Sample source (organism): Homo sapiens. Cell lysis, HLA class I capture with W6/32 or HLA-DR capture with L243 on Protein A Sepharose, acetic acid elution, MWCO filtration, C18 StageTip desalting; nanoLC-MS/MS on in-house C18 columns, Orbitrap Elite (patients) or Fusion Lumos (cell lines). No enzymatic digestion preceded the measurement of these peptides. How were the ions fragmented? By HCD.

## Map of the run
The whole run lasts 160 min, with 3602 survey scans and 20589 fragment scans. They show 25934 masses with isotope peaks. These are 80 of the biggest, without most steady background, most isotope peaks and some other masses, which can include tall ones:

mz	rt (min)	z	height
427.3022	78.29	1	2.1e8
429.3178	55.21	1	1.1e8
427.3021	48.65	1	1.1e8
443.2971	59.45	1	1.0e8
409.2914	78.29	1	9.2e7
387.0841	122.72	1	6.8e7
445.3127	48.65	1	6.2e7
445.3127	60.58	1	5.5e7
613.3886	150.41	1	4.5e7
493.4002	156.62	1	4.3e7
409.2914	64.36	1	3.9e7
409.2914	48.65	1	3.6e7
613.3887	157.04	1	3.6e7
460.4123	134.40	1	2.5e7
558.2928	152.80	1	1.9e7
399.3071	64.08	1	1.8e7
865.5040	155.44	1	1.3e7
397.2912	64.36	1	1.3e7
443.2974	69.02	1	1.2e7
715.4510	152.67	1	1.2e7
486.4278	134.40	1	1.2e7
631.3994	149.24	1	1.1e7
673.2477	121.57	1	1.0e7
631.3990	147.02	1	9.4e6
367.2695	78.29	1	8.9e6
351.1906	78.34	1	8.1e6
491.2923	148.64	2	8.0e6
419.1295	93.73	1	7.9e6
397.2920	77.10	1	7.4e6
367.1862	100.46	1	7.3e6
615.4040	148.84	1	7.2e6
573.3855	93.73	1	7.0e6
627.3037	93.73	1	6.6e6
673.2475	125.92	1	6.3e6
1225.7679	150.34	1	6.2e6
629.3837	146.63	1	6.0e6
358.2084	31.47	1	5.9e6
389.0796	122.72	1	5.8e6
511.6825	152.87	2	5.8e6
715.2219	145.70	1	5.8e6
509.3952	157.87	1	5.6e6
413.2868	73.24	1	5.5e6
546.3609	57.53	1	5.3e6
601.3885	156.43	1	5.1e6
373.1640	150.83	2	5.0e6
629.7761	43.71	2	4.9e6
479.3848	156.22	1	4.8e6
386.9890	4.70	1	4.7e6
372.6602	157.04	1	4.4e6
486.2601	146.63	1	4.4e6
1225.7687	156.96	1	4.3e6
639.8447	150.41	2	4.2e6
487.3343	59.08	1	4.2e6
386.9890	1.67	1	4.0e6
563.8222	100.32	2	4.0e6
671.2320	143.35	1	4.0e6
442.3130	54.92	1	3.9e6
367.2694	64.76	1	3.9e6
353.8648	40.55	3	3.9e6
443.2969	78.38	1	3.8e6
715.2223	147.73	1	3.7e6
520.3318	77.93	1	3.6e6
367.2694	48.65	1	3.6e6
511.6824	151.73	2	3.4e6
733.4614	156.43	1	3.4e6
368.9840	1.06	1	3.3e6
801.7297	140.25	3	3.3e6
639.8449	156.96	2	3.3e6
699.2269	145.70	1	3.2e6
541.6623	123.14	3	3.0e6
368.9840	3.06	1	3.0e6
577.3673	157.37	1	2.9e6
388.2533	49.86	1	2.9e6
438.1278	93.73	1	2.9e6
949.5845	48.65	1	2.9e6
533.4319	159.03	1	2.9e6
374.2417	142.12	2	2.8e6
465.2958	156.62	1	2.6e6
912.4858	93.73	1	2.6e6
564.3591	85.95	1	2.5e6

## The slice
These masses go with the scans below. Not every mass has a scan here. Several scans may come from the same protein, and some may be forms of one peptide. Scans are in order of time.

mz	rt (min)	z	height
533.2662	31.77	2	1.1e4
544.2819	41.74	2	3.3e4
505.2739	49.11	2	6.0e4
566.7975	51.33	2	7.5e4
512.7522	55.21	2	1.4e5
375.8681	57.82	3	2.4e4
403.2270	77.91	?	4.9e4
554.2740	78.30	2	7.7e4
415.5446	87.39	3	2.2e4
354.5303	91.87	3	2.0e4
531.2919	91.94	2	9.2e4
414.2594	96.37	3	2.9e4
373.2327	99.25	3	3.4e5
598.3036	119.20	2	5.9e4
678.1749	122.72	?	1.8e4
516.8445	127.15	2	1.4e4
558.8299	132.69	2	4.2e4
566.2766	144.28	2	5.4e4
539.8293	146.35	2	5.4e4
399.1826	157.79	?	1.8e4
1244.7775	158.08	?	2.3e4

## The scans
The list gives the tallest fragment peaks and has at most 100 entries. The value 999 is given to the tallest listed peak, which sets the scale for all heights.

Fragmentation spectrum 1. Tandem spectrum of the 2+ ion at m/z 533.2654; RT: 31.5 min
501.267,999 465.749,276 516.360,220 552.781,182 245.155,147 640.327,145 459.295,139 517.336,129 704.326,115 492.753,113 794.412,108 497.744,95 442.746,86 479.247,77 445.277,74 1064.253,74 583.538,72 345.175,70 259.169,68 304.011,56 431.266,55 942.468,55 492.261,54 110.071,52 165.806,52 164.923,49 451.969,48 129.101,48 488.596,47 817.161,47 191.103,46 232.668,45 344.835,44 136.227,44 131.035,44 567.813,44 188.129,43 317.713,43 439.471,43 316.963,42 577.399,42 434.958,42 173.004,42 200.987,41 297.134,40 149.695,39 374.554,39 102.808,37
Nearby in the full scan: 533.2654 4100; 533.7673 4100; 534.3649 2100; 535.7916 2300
Plausible peptides: none found

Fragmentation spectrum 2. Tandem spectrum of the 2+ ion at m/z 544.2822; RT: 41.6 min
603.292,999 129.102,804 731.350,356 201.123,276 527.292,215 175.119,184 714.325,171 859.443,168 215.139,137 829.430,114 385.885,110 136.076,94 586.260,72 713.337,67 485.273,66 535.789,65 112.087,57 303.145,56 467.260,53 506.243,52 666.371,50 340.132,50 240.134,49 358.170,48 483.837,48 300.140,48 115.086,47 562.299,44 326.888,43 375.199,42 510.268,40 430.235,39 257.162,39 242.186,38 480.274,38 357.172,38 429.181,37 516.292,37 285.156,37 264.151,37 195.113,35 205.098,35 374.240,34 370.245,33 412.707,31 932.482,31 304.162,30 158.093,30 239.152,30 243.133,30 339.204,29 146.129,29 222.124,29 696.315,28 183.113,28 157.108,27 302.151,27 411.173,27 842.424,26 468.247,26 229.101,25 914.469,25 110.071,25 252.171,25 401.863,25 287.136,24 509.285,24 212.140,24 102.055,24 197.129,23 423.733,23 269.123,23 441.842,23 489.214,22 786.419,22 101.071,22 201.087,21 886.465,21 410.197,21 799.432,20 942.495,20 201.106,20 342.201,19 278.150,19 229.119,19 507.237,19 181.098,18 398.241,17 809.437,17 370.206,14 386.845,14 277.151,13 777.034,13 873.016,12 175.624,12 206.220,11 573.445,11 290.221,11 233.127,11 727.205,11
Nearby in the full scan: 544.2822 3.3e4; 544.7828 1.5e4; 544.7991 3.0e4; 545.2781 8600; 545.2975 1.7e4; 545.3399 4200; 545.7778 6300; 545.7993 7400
Plausible peptides:
* DLKQPMAER (confident, 99%)
Interpreted peaks:
* 101.071 = Imm-Q
* 102.055 = Imm-E
* 112.087 = Imm-R-NH3
* 157.108 = y1-H2O
* 158.093 = y1-NH3
* 175.119 = y1
* 201.087 = int. AE
* 201.106 = int. PM-CO
* 201.123 = a2
* 229.101 = int. PM
* 229.119 = b2
* 242.186 = int. LK
* 257.162 = int. KQ
* 287.136 = y2-NH3
* 300.140 = int. PMA
* 302.151 = y5^2+
* 304.162 = y2
* 339.204 = b3-H2O
* 357.172 = y6-H2O^2+
* 358.170 = y3-NH3
* 370.245 = int. LKQ
* 375.199 = y3
* 429.181 = int. PMAE
* 467.260 = b4-H2O
* 468.247 = b4-NH3
* 485.273 = b4
* 489.214 = y4-NH3
* 506.243 = y4
* 586.260 = y5-NH3
* 603.292 = y5
* 713.337 = y6-H2O
* 714.325 = y6-NH3
* 731.350 = y6
* 842.424 = y7-NH3
* 859.443 = y7

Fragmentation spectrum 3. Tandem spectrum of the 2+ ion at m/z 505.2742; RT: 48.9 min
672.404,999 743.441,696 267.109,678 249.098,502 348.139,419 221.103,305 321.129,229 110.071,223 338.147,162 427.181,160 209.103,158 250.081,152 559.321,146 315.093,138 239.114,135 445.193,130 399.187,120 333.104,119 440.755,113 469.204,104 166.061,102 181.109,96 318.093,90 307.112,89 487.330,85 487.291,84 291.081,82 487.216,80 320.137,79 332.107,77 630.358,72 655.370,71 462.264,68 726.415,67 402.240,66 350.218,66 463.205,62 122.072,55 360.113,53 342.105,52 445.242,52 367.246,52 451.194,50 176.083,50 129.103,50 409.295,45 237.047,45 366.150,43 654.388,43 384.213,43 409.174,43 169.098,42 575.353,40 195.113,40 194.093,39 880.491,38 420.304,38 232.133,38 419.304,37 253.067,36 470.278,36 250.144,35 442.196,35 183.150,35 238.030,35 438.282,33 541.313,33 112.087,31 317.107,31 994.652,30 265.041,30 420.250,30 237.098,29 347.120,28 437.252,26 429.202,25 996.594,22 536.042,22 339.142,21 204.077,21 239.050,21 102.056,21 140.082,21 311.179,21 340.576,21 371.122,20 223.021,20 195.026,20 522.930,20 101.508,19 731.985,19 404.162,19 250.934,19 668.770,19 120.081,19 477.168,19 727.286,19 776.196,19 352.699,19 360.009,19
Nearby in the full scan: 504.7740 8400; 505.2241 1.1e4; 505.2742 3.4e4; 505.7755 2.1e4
Plausible peptides:
* EHAPIRSSL (confident, 98%)
Interpreted peaks:
* 102.056 = a1
* 110.071 = Imm-H
* 112.087 = Imm-R-NH3
* 169.098 = int. AP
* 181.109 = int. HA-CO
* 209.103 = int. HA
* 239.114 = a2
* 249.098 = b2-H2O
* 267.109 = b2
* 320.137 = b3-H2O
* 338.147 = b3
* 352.699 = b6^2+
* 367.246 = int. PIR
* 438.282 = int. APIR
* 440.755 = y8^2+
* 445.242 = y4-NH3
* 462.264 = y4
* 541.313 = int. PIRSS
* 575.353 = y5
* 654.388 = y6-H2O
* 655.370 = y6-NH3
* 672.404 = y6
* 726.415 = y7-NH3
* 743.441 = y7
* 880.491 = y8

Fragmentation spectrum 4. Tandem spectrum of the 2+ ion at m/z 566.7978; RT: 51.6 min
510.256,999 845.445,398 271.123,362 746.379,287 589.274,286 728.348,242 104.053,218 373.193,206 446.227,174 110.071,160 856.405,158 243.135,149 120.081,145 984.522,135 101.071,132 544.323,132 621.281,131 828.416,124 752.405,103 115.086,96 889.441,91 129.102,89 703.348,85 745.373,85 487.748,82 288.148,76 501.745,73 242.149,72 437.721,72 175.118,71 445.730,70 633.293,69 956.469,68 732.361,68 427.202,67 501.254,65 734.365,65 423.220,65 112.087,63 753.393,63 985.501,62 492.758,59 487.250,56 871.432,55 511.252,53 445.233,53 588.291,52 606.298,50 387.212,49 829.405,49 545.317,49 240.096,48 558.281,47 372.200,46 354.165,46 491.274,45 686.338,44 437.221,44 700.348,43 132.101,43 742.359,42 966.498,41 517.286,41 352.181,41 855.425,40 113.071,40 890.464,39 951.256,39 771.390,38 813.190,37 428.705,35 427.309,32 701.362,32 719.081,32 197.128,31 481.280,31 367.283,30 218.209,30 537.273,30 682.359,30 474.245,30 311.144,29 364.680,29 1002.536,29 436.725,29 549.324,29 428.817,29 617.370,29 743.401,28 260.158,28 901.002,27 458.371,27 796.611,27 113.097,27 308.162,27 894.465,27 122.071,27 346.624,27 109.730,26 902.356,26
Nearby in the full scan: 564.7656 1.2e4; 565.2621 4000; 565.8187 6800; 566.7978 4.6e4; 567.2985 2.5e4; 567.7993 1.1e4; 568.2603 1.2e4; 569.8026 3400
Plausible peptides:
* MRVSDRQQL (confident, 99%)
Interpreted peaks:
* 101.071 = Imm-Q
* 104.053 = Imm-M
* 112.087 = Imm-R-NH3
* 132.101 = y1
* 242.149 = y2-H2O
* 243.135 = y2-NH3
* 260.158 = y2
* 271.123 = b2-NH3
* 288.148 = b2
* 364.680 = b6-NH3^2+
* 373.193 = b6^2+
* 387.212 = b3
* 423.220 = y7^2+
* 428.705 = b7-NH3^2+
* 437.221 = b7^2+
* 474.245 = b4
* 492.758 = y8-NH3^2+
* 501.254 = b8^2+
* 544.323 = y4
* 558.281 = p-NH3^2+
* 589.274 = b5
* 728.348 = b6-NH3
* 745.373 = b6
* 746.379 = y6
* 828.416 = y7-NH3
* 845.445 = y7
* 855.425 = b7-H2O
* 856.405 = b7-NH3
* 984.522 = y8-NH3

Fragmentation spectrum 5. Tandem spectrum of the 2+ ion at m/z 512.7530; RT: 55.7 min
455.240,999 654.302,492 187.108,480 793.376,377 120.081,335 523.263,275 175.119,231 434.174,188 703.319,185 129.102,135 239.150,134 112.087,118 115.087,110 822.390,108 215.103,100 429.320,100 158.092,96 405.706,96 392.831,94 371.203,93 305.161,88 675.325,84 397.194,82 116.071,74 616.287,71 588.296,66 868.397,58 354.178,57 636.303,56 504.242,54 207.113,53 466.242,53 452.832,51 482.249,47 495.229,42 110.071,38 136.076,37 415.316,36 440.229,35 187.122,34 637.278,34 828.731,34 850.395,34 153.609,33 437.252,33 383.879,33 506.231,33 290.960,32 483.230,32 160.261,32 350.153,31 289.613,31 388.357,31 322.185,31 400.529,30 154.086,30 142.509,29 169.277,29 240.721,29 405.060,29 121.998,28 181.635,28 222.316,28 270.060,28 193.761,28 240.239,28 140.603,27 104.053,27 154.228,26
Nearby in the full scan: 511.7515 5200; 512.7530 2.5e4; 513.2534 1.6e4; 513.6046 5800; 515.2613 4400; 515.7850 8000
Plausible peptides:
* DVRMGGSFR (confident, 99%)
Interpreted peaks:
* 104.053 = Imm-M
* 112.087 = Imm-R-NH3
* 120.081 = Imm-F
* 158.092 = y1-NH3
* 175.119 = y1
* 187.108 = a2
* 215.103 = b2
* 305.161 = y2-NH3
* 322.185 = y2
* 354.178 = b3-NH3
* 371.203 = b3
* 397.194 = y7-NH3^2+
* 405.706 = y7^2+
* 455.240 = y8^2+
* 466.242 = y4
* 504.242 = p-NH3^2+
* 506.231 = y5-NH3
* 523.263 = y5
* 588.296 = a6
* 616.287 = b6
* 637.278 = y6-NH3
* 654.302 = y6
* 675.325 = a7
* 703.319 = b7
* 793.376 = y7-NH3
* 822.390 = a8
* 850.395 = b8

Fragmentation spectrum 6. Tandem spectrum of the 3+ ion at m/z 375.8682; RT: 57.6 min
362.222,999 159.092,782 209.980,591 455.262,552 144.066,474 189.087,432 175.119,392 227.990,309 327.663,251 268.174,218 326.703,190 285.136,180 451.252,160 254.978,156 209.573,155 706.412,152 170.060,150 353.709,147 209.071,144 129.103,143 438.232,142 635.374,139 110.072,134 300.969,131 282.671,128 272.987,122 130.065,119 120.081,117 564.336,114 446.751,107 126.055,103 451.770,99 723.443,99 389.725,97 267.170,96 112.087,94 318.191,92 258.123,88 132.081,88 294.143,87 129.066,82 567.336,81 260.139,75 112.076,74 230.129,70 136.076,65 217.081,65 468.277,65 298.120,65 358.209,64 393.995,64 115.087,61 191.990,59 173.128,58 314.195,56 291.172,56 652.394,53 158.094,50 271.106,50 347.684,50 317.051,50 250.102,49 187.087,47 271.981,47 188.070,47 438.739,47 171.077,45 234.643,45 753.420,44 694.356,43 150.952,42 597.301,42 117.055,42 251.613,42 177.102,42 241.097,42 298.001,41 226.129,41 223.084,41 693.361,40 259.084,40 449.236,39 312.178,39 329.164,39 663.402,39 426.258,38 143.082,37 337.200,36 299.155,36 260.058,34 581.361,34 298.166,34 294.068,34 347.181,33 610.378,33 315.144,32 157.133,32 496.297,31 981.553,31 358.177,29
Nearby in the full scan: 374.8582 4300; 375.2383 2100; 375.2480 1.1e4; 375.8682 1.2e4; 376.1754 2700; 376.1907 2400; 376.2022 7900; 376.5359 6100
Plausible peptides:
* DTWAALHRR (confident, 99%)
Interpreted peaks:
* 110.072 = Imm-H
* 112.087 = Imm-R-NH3
* 115.087 = int. AA-CO
* 143.082 = int. AA
* 158.094 = y1-NH3
* 159.092 = Imm-W
* 175.119 = y1
* 189.087 = a2
* 217.081 = b2
* 226.129 = y3-NH3^2+
* 230.129 = int. WA-CO
* 234.643 = y3^2+
* 258.123 = int. WA
* 282.671 = y4-NH3^2+
* 314.195 = y2-NH3
* 318.191 = y5-NH3^2+
* 326.703 = y5^2+
* 353.709 = y6-NH3^2+
* 362.222 = y6^2+
* 446.751 = y7-NH3^2+
* 451.252 = y3-NH3
* 455.262 = y7^2+
* 468.277 = y3
* 564.336 = y4-NH3
* 581.361 = y4
* 635.374 = y5-NH3
* 652.394 = y5
* 706.412 = y6-NH3
* 723.443 = y6

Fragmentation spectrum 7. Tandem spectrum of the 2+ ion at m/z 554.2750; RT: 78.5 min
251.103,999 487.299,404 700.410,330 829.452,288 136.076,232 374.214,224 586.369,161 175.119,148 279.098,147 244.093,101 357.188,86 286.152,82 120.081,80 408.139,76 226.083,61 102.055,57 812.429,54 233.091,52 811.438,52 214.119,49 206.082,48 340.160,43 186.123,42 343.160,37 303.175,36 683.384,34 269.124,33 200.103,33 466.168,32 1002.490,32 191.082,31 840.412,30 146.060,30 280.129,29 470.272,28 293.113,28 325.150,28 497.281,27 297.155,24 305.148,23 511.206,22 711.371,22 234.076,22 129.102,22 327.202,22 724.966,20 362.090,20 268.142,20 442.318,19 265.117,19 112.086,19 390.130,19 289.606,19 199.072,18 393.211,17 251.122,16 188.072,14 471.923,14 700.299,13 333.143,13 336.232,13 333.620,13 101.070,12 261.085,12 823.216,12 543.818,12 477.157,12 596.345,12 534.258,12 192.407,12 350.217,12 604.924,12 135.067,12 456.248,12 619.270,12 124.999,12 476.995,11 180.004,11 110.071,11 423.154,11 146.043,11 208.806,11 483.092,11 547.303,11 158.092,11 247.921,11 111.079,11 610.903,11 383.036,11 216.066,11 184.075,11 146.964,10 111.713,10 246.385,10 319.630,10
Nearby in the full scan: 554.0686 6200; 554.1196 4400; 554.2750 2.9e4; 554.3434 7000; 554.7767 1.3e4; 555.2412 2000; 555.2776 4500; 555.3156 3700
Plausible peptides:
* DYENVIAQR (confident, 99%)
Interpreted peaks:
* 101.070 = Imm-Q
* 102.055 = Imm-E
* 112.086 = Imm-R-NH3
* 136.076 = Imm-Y
* 158.092 = y1-NH3
* 175.119 = y1
* 186.123 = int. NV-CO
* 200.103 = int. AQ
* 214.119 = int. NV
* 226.083 = int. EN-H2O
* 244.093 = int. EN
* 251.103 = a2
* 261.085 = b2-H2O
* 265.117 = int. YE-CO
* 279.098 = b2
* 286.152 = y2-NH3
* 293.113 = int. YE
* 303.175 = y2
* 325.150 = int. ENV-H2O
* 327.202 = int. NVI
* 343.160 = int. ENV
* 357.188 = y3-NH3
* 374.214 = y3
* 390.130 = b3-H2O
* 408.139 = b3
* 456.248 = int. ENVI
* 470.272 = y4-NH3
* 487.299 = y4
* 586.369 = y5
* 683.384 = y6-NH3
* 700.410 = y6
* 811.438 = y7-H2O
* 812.429 = y7-NH3
* 829.452 = y7

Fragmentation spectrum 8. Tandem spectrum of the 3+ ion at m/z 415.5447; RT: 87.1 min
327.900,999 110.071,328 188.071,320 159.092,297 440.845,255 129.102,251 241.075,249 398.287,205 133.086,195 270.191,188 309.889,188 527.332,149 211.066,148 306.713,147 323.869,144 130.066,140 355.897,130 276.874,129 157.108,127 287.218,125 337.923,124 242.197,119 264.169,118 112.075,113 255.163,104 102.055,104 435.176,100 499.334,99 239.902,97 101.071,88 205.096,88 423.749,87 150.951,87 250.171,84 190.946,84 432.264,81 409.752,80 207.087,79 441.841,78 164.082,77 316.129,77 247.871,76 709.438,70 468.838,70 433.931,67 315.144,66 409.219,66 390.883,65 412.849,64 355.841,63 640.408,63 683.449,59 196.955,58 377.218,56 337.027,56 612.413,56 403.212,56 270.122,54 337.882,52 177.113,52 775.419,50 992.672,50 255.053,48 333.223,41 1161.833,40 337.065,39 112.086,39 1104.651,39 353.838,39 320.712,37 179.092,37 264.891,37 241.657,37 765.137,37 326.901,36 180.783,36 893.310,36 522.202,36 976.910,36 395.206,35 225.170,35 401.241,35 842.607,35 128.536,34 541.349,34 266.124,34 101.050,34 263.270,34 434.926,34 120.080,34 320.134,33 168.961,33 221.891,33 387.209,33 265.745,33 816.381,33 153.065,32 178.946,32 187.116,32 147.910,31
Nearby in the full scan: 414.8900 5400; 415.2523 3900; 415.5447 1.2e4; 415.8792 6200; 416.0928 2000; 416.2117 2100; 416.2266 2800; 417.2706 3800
Plausible peptides: no peptide assigned

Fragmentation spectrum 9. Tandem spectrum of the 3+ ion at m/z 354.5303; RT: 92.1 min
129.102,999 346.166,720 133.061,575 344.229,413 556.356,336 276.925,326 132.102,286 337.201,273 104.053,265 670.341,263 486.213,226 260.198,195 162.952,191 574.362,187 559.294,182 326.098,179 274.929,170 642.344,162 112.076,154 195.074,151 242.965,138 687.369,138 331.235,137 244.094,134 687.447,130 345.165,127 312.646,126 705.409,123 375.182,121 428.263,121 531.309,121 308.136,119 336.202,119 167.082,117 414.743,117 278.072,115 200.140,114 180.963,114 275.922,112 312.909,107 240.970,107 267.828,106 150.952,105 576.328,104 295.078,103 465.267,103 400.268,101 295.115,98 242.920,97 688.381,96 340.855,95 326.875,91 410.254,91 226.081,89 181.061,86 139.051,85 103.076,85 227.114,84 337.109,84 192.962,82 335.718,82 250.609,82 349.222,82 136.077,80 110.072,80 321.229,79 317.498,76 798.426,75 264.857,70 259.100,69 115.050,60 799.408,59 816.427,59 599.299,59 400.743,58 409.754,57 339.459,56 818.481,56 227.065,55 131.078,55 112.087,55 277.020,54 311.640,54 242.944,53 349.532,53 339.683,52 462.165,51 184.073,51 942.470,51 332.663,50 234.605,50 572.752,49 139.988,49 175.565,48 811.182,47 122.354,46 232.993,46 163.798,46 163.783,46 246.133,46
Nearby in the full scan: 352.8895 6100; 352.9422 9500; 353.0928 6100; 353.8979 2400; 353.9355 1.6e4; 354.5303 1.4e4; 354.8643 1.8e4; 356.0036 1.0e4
Plausible peptides:
* DQMSRLAKL (confident, 99%)
Interpreted peaks:
* 104.053 = Imm-M
* 112.087 = Imm-R-NH3
* 132.102 = y1
* 226.081 = b2-H2O
* 227.065 = b2-NH3
* 244.094 = b2
* 260.198 = y2
* 331.235 = y3
* 335.718 = y6-NH3^2+
* 344.229 = y6^2+
* 400.743 = y7-H2O^2+
* 409.754 = y7^2+
* 462.165 = b4
* 465.267 = y8-NH3^2+
* 687.447 = y6
* 818.481 = y7

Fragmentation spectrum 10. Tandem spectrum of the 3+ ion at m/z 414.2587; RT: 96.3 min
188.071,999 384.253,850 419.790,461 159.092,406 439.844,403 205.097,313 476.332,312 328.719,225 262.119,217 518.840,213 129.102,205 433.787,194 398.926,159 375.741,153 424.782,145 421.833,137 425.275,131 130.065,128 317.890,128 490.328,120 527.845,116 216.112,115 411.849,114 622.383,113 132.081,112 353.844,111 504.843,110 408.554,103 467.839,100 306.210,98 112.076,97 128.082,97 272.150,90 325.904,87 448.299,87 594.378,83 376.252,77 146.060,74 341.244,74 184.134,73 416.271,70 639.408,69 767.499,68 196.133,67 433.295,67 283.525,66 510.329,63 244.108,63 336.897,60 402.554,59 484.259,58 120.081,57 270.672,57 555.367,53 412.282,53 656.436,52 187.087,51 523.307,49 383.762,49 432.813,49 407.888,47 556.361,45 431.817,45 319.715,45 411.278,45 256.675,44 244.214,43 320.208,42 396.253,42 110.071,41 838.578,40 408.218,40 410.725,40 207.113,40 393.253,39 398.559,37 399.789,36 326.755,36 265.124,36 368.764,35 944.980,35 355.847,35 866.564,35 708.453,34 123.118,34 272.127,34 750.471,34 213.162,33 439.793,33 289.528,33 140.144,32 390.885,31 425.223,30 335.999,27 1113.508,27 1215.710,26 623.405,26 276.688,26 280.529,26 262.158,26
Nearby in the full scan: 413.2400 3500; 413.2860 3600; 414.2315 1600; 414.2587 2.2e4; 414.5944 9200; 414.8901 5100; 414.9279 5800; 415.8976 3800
Plausible peptides:
* RVRQVKVLGW (confident, 99%)
Interpreted peaks:
* 120.081 = b2-NH3^2+
* 159.092 = Imm-W
* 187.087 = y1-H2O
* 205.097 = y1
* 244.108 = y2-H2O
* 262.119 = y2
* 262.158 = b4-NH3^2+
* 270.672 = b4^2+
* 320.208 = b5^2+
* 375.741 = b6-NH3^2+
* 384.253 = b6^2+
* 412.282 = b3
* 424.782 = b7-H2O^2+
* 425.275 = b7-NH3^2+
* 433.787 = b7^2+
* 490.328 = b8^2+
* 510.329 = b9-NH3^2+
* 518.840 = b9^2+
* 523.307 = b4-NH3
* 622.383 = b5-NH3
* 639.408 = b5
* 750.471 = b6-NH3
* 767.499 = b6
* 838.578 = a7
* 866.564 = b7

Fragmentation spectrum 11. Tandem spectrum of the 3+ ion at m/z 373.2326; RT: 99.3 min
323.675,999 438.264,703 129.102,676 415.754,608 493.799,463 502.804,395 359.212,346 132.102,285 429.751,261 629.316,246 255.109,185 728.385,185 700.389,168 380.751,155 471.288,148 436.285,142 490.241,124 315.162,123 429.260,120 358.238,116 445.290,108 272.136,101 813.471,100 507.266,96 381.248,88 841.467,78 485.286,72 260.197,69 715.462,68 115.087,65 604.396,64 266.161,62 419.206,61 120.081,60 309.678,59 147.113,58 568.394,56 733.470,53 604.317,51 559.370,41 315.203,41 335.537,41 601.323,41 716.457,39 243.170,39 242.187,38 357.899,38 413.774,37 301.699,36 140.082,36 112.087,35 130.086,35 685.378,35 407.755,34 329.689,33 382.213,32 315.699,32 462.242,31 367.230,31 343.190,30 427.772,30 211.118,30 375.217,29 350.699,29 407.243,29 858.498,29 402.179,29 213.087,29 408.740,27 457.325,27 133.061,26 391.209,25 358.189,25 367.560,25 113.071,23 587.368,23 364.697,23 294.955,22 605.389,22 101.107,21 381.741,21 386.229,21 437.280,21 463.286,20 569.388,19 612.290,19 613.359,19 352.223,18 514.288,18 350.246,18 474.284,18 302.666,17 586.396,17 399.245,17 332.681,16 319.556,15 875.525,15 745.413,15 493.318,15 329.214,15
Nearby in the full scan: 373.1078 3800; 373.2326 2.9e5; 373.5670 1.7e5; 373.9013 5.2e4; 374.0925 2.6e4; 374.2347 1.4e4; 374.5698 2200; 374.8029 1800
Plausible peptides:
* DRFARVLKI (confident, 99%)
Interpreted peaks:
* 101.107 = Imm-K
* 112.087 = Imm-R-NH3
* 120.081 = Imm-F
* 132.102 = y1
* 242.187 = y2-H2O
* 243.170 = y2-NH3
* 255.109 = b2-NH3
* 260.197 = y2
* 272.136 = b2
* 315.162 = b5-NH3^2+
* 323.675 = b5^2+
* 350.246 = y6^2+
* 364.697 = b6-NH3^2+
* 367.230 = p-H2O^3+
* 367.560 = p-NH3^3+
* 375.217 = int. RFA
* 391.209 = a3
* 402.179 = b3-NH3
* 419.206 = b3
* 429.751 = b7^2+
* 474.284 = int. FARV
* 485.286 = b8-NH3^2+
* 490.241 = b4
* 493.318 = y8-NH3^2+
* 493.799 = b8^2+
* 629.316 = b5-NH3
* 728.385 = b6-NH3
* 745.413 = b6
* 841.467 = b7-NH3
* 858.498 = b7

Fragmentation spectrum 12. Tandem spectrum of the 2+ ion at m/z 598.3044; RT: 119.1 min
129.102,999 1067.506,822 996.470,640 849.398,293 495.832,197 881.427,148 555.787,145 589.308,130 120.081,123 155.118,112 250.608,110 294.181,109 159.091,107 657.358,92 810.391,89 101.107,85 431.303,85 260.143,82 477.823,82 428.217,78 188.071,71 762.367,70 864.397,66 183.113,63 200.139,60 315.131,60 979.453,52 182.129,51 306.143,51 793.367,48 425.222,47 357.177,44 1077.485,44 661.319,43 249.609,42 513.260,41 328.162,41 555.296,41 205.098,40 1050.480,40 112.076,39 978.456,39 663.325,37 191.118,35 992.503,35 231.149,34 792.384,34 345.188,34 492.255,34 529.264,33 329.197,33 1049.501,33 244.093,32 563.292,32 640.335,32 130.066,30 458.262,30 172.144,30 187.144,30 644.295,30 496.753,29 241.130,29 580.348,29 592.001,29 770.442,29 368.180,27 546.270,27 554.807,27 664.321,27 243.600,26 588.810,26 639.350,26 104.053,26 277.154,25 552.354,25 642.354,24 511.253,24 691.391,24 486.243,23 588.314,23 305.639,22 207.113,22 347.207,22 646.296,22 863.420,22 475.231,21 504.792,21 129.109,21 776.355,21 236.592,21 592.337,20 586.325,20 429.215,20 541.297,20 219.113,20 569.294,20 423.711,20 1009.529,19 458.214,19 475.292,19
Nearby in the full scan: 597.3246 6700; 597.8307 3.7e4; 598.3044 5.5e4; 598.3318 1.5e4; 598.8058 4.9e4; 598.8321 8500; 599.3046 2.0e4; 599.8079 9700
Plausible peptides:
* KAFSTRWNW (confident, 99%)
Interpreted peaks:
* 101.107 = a1
* 120.081 = Imm-F
* 159.091 = Imm-W
* 172.144 = a2
* 182.129 = b2-H2O
* 183.113 = b2-NH3
* 200.139 = b2
* 205.098 = y1
* 306.143 = int. AFS
* 329.197 = b3-H2O
* 345.188 = int. STR
* 347.207 = b3
* 492.255 = int. FSTR
* 644.295 = y4-NH3
* 661.319 = y4
* 691.391 = b6
* 762.367 = y5
* 849.398 = y6
* 978.456 = y7-H2O
* 996.470 = y7
* 1049.501 = y8-H2O
* 1050.480 = y8-NH3
* 1067.506 = y8

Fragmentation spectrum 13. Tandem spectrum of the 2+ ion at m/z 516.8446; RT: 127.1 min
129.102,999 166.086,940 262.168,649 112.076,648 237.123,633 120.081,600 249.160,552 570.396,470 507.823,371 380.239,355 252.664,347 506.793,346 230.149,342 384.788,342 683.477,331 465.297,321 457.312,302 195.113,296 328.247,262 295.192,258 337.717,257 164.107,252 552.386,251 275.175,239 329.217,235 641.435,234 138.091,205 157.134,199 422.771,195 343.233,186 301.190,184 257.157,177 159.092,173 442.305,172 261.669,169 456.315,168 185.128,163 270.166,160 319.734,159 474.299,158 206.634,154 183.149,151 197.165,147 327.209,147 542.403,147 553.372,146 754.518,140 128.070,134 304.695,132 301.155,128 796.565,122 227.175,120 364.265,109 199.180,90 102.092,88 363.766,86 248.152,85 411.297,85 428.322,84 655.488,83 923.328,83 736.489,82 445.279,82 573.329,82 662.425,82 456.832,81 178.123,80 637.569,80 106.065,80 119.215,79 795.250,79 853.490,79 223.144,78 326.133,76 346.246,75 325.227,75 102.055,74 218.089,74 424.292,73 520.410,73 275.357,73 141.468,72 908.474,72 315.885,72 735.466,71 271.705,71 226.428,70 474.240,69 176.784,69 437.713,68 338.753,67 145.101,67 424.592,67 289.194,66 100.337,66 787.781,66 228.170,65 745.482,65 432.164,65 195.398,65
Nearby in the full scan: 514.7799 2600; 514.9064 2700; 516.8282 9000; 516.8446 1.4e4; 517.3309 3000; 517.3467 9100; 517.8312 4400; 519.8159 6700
Plausible peptides:
* KVTKIILAF (confident, 98%)
Interpreted peaks:
* 120.081 = Imm-F
* 166.086 = y1
* 228.170 = b2
* 237.123 = y2
* 329.217 = b3
* 343.233 = int. TKI
* 411.297 = int. IILA
* 442.305 = int. VTKI
* 445.279 = y4-H2O
* 456.315 = int. TKII
* 457.312 = b4
* 542.403 = a5
* 552.386 = b5-H2O
* 553.372 = b5-NH3
* 570.396 = b5
* 655.488 = a6
* 683.477 = b6
* 796.565 = b7

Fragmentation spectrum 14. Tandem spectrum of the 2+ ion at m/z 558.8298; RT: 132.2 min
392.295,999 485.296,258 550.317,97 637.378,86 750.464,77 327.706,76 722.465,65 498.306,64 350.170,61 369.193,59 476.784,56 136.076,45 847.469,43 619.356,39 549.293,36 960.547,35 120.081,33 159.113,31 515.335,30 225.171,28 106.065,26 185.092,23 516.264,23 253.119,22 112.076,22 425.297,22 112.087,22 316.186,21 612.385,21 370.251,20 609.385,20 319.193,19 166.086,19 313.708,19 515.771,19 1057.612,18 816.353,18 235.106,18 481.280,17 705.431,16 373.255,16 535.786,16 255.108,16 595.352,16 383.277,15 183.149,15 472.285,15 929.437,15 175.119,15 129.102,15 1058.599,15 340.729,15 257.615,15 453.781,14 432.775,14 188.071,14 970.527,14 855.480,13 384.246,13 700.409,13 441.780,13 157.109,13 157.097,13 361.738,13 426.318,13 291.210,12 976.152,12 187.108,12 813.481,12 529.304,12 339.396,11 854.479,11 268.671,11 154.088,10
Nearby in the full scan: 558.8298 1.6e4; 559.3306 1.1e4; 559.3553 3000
Plausible peptides:
* RLLDRLPSF (confident, 99%)
Interpreted peaks:
* 112.087 = Imm-R-NH3
* 120.081 = Imm-F
* 166.086 = y1
* 235.106 = y2-H2O
* 253.119 = y2
* 319.193 = b5-NH3^2+
* 327.706 = b5^2+
* 350.170 = y3
* 383.277 = b3
* 384.246 = b6^2+
* 432.775 = b7^2+
* 481.280 = b4-NH3
* 498.306 = b4
* 550.317 = p-NH3^2+
* 619.356 = y5
* 637.378 = b5-NH3
* 750.464 = b6-NH3
* 847.469 = y7
* 960.547 = y8

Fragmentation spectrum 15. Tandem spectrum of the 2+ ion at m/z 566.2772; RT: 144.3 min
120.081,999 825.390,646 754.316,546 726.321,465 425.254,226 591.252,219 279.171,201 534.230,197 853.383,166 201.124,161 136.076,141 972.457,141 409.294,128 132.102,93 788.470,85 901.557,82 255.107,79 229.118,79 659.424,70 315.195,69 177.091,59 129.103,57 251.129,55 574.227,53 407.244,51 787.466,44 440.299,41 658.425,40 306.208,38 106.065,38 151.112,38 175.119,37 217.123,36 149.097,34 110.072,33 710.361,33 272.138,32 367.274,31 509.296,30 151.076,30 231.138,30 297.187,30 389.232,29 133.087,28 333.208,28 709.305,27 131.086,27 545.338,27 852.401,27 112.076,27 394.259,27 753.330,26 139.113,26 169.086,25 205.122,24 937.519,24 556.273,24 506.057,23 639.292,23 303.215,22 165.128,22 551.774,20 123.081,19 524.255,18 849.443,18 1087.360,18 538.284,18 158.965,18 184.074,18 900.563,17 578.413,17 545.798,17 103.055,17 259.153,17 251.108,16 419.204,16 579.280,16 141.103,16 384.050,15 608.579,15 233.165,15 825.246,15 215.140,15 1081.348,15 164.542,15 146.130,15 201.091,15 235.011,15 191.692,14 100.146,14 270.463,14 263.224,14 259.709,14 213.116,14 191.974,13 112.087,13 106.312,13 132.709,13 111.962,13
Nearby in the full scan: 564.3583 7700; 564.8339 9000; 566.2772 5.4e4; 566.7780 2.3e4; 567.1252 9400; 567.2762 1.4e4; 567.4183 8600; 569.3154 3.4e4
Plausible peptides:
* DRFDGYVFL (confident, 99%)
Interpreted peaks:
* 112.087 = Imm-R-NH3
* 120.081 = Imm-F
* 132.102 = y1
* 136.076 = Imm-Y
* 255.107 = b2-NH3
* 272.138 = b2
* 279.171 = y2
* 419.204 = b3
* 534.230 = b4
* 574.227 = b5-NH3
* 591.252 = b5
* 726.321 = a6
* 754.316 = b6
* 825.390 = a7
* 853.383 = b7

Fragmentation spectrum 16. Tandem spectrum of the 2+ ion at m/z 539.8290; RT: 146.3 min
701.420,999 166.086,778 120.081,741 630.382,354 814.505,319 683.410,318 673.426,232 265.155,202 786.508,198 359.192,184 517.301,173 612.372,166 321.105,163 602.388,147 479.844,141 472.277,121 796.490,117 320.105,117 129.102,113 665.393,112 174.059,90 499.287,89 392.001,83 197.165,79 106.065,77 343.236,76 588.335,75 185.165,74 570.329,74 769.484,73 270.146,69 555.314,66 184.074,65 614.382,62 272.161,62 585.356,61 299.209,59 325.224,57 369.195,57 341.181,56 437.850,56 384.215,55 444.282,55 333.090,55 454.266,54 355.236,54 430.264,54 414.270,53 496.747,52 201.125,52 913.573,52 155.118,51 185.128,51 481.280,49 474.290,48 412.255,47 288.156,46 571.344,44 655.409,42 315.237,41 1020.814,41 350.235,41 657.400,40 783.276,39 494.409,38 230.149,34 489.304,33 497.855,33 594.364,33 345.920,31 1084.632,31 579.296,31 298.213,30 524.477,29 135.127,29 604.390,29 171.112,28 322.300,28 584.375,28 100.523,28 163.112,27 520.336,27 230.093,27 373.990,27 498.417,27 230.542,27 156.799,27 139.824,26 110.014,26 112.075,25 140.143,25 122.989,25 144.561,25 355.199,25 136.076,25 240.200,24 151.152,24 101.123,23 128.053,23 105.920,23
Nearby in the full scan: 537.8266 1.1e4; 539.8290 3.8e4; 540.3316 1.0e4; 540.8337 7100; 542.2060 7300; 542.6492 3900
Plausible peptides:
* KTLSSLALVF (confident, 99%)
Interpreted peaks:
* 120.081 = Imm-F
* 166.086 = y1
* 185.128 = int. LA
* 201.125 = int. LS
* 230.149 = b2
* 265.155 = y2
* 270.146 = int. LSS-H2O
* 272.161 = int. SLA
* 288.156 = int. LSS
* 298.213 = int. LAL
* 315.237 = a3
* 325.224 = b3-H2O
* 343.236 = b3
* 359.192 = int. SSLA
* 412.255 = b4-H2O
* 430.264 = b4
* 489.304 = a5
* 499.287 = b5-H2O
* 517.301 = b5
* 602.388 = a6
* 612.372 = b6-H2O
* 630.382 = b6
* 673.426 = a7
* 683.410 = b7-H2O
* 701.420 = b7
* 786.508 = a8
* 796.490 = b8-H2O
* 814.505 = b8
* 913.573 = b9

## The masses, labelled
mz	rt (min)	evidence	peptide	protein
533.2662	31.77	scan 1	unlabelled	-
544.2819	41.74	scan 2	DLKQPMAER	MACF1
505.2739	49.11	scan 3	EHAPIRSSL	MYCBP2
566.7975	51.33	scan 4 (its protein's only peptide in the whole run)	MRVSDRQQL	ATF7IP (rests on one peptide)
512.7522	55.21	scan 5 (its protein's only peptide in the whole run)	DVRMGGSFR	NET1 (rests on one peptide)
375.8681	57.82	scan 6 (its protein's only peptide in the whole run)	DTWAALHRR	DTNBP1 (rests on one peptide)
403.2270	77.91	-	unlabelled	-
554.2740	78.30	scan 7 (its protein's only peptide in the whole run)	DYENVIAQR	DOCK11 (rests on one peptide)
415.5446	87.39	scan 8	unlabelled	-
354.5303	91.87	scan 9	DQMSRLAKL	PIK3C3
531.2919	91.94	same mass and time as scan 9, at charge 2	DQMSRLAKL	PIK3C3
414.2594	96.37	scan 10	RVRQVKVLGW	MYCBP2
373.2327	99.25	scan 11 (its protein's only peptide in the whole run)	DRFARVLKI	OSGEP (rests on one peptide)
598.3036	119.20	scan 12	KAFSTRWNW	PIK3C3
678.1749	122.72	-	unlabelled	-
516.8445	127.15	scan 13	KVTKIILAF	COG8
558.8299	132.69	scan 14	RLLDRLPSF	COG8
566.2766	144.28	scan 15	DRFDGYVFL	UPF3B
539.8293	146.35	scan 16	KTLSSLALVF	SMC4
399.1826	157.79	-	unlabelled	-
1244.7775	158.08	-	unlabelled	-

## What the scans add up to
- Scans 3 and 10: 2 peptides of E3 ubiquitin-protein ligase MYCBP2 (MYCBP2, O75592). These scans cover residues 3064-3072 and 3863-3872 of its 4678 residues.
- Scans 9 and 12: 2 peptides of Phosphatidylinositol 3-kinase catalytic subunit type 3 (PIK3C3, Q8NEB9). These scans cover residues 79-87 and 170-178 of its 887 residues.
- Scans 13 and 14: 2 peptides of Conserved oligomeric Golgi complex subunit 8 (COG8, Q96MW5). These scans cover residues 113-121 and 471-479 of its 612 residues.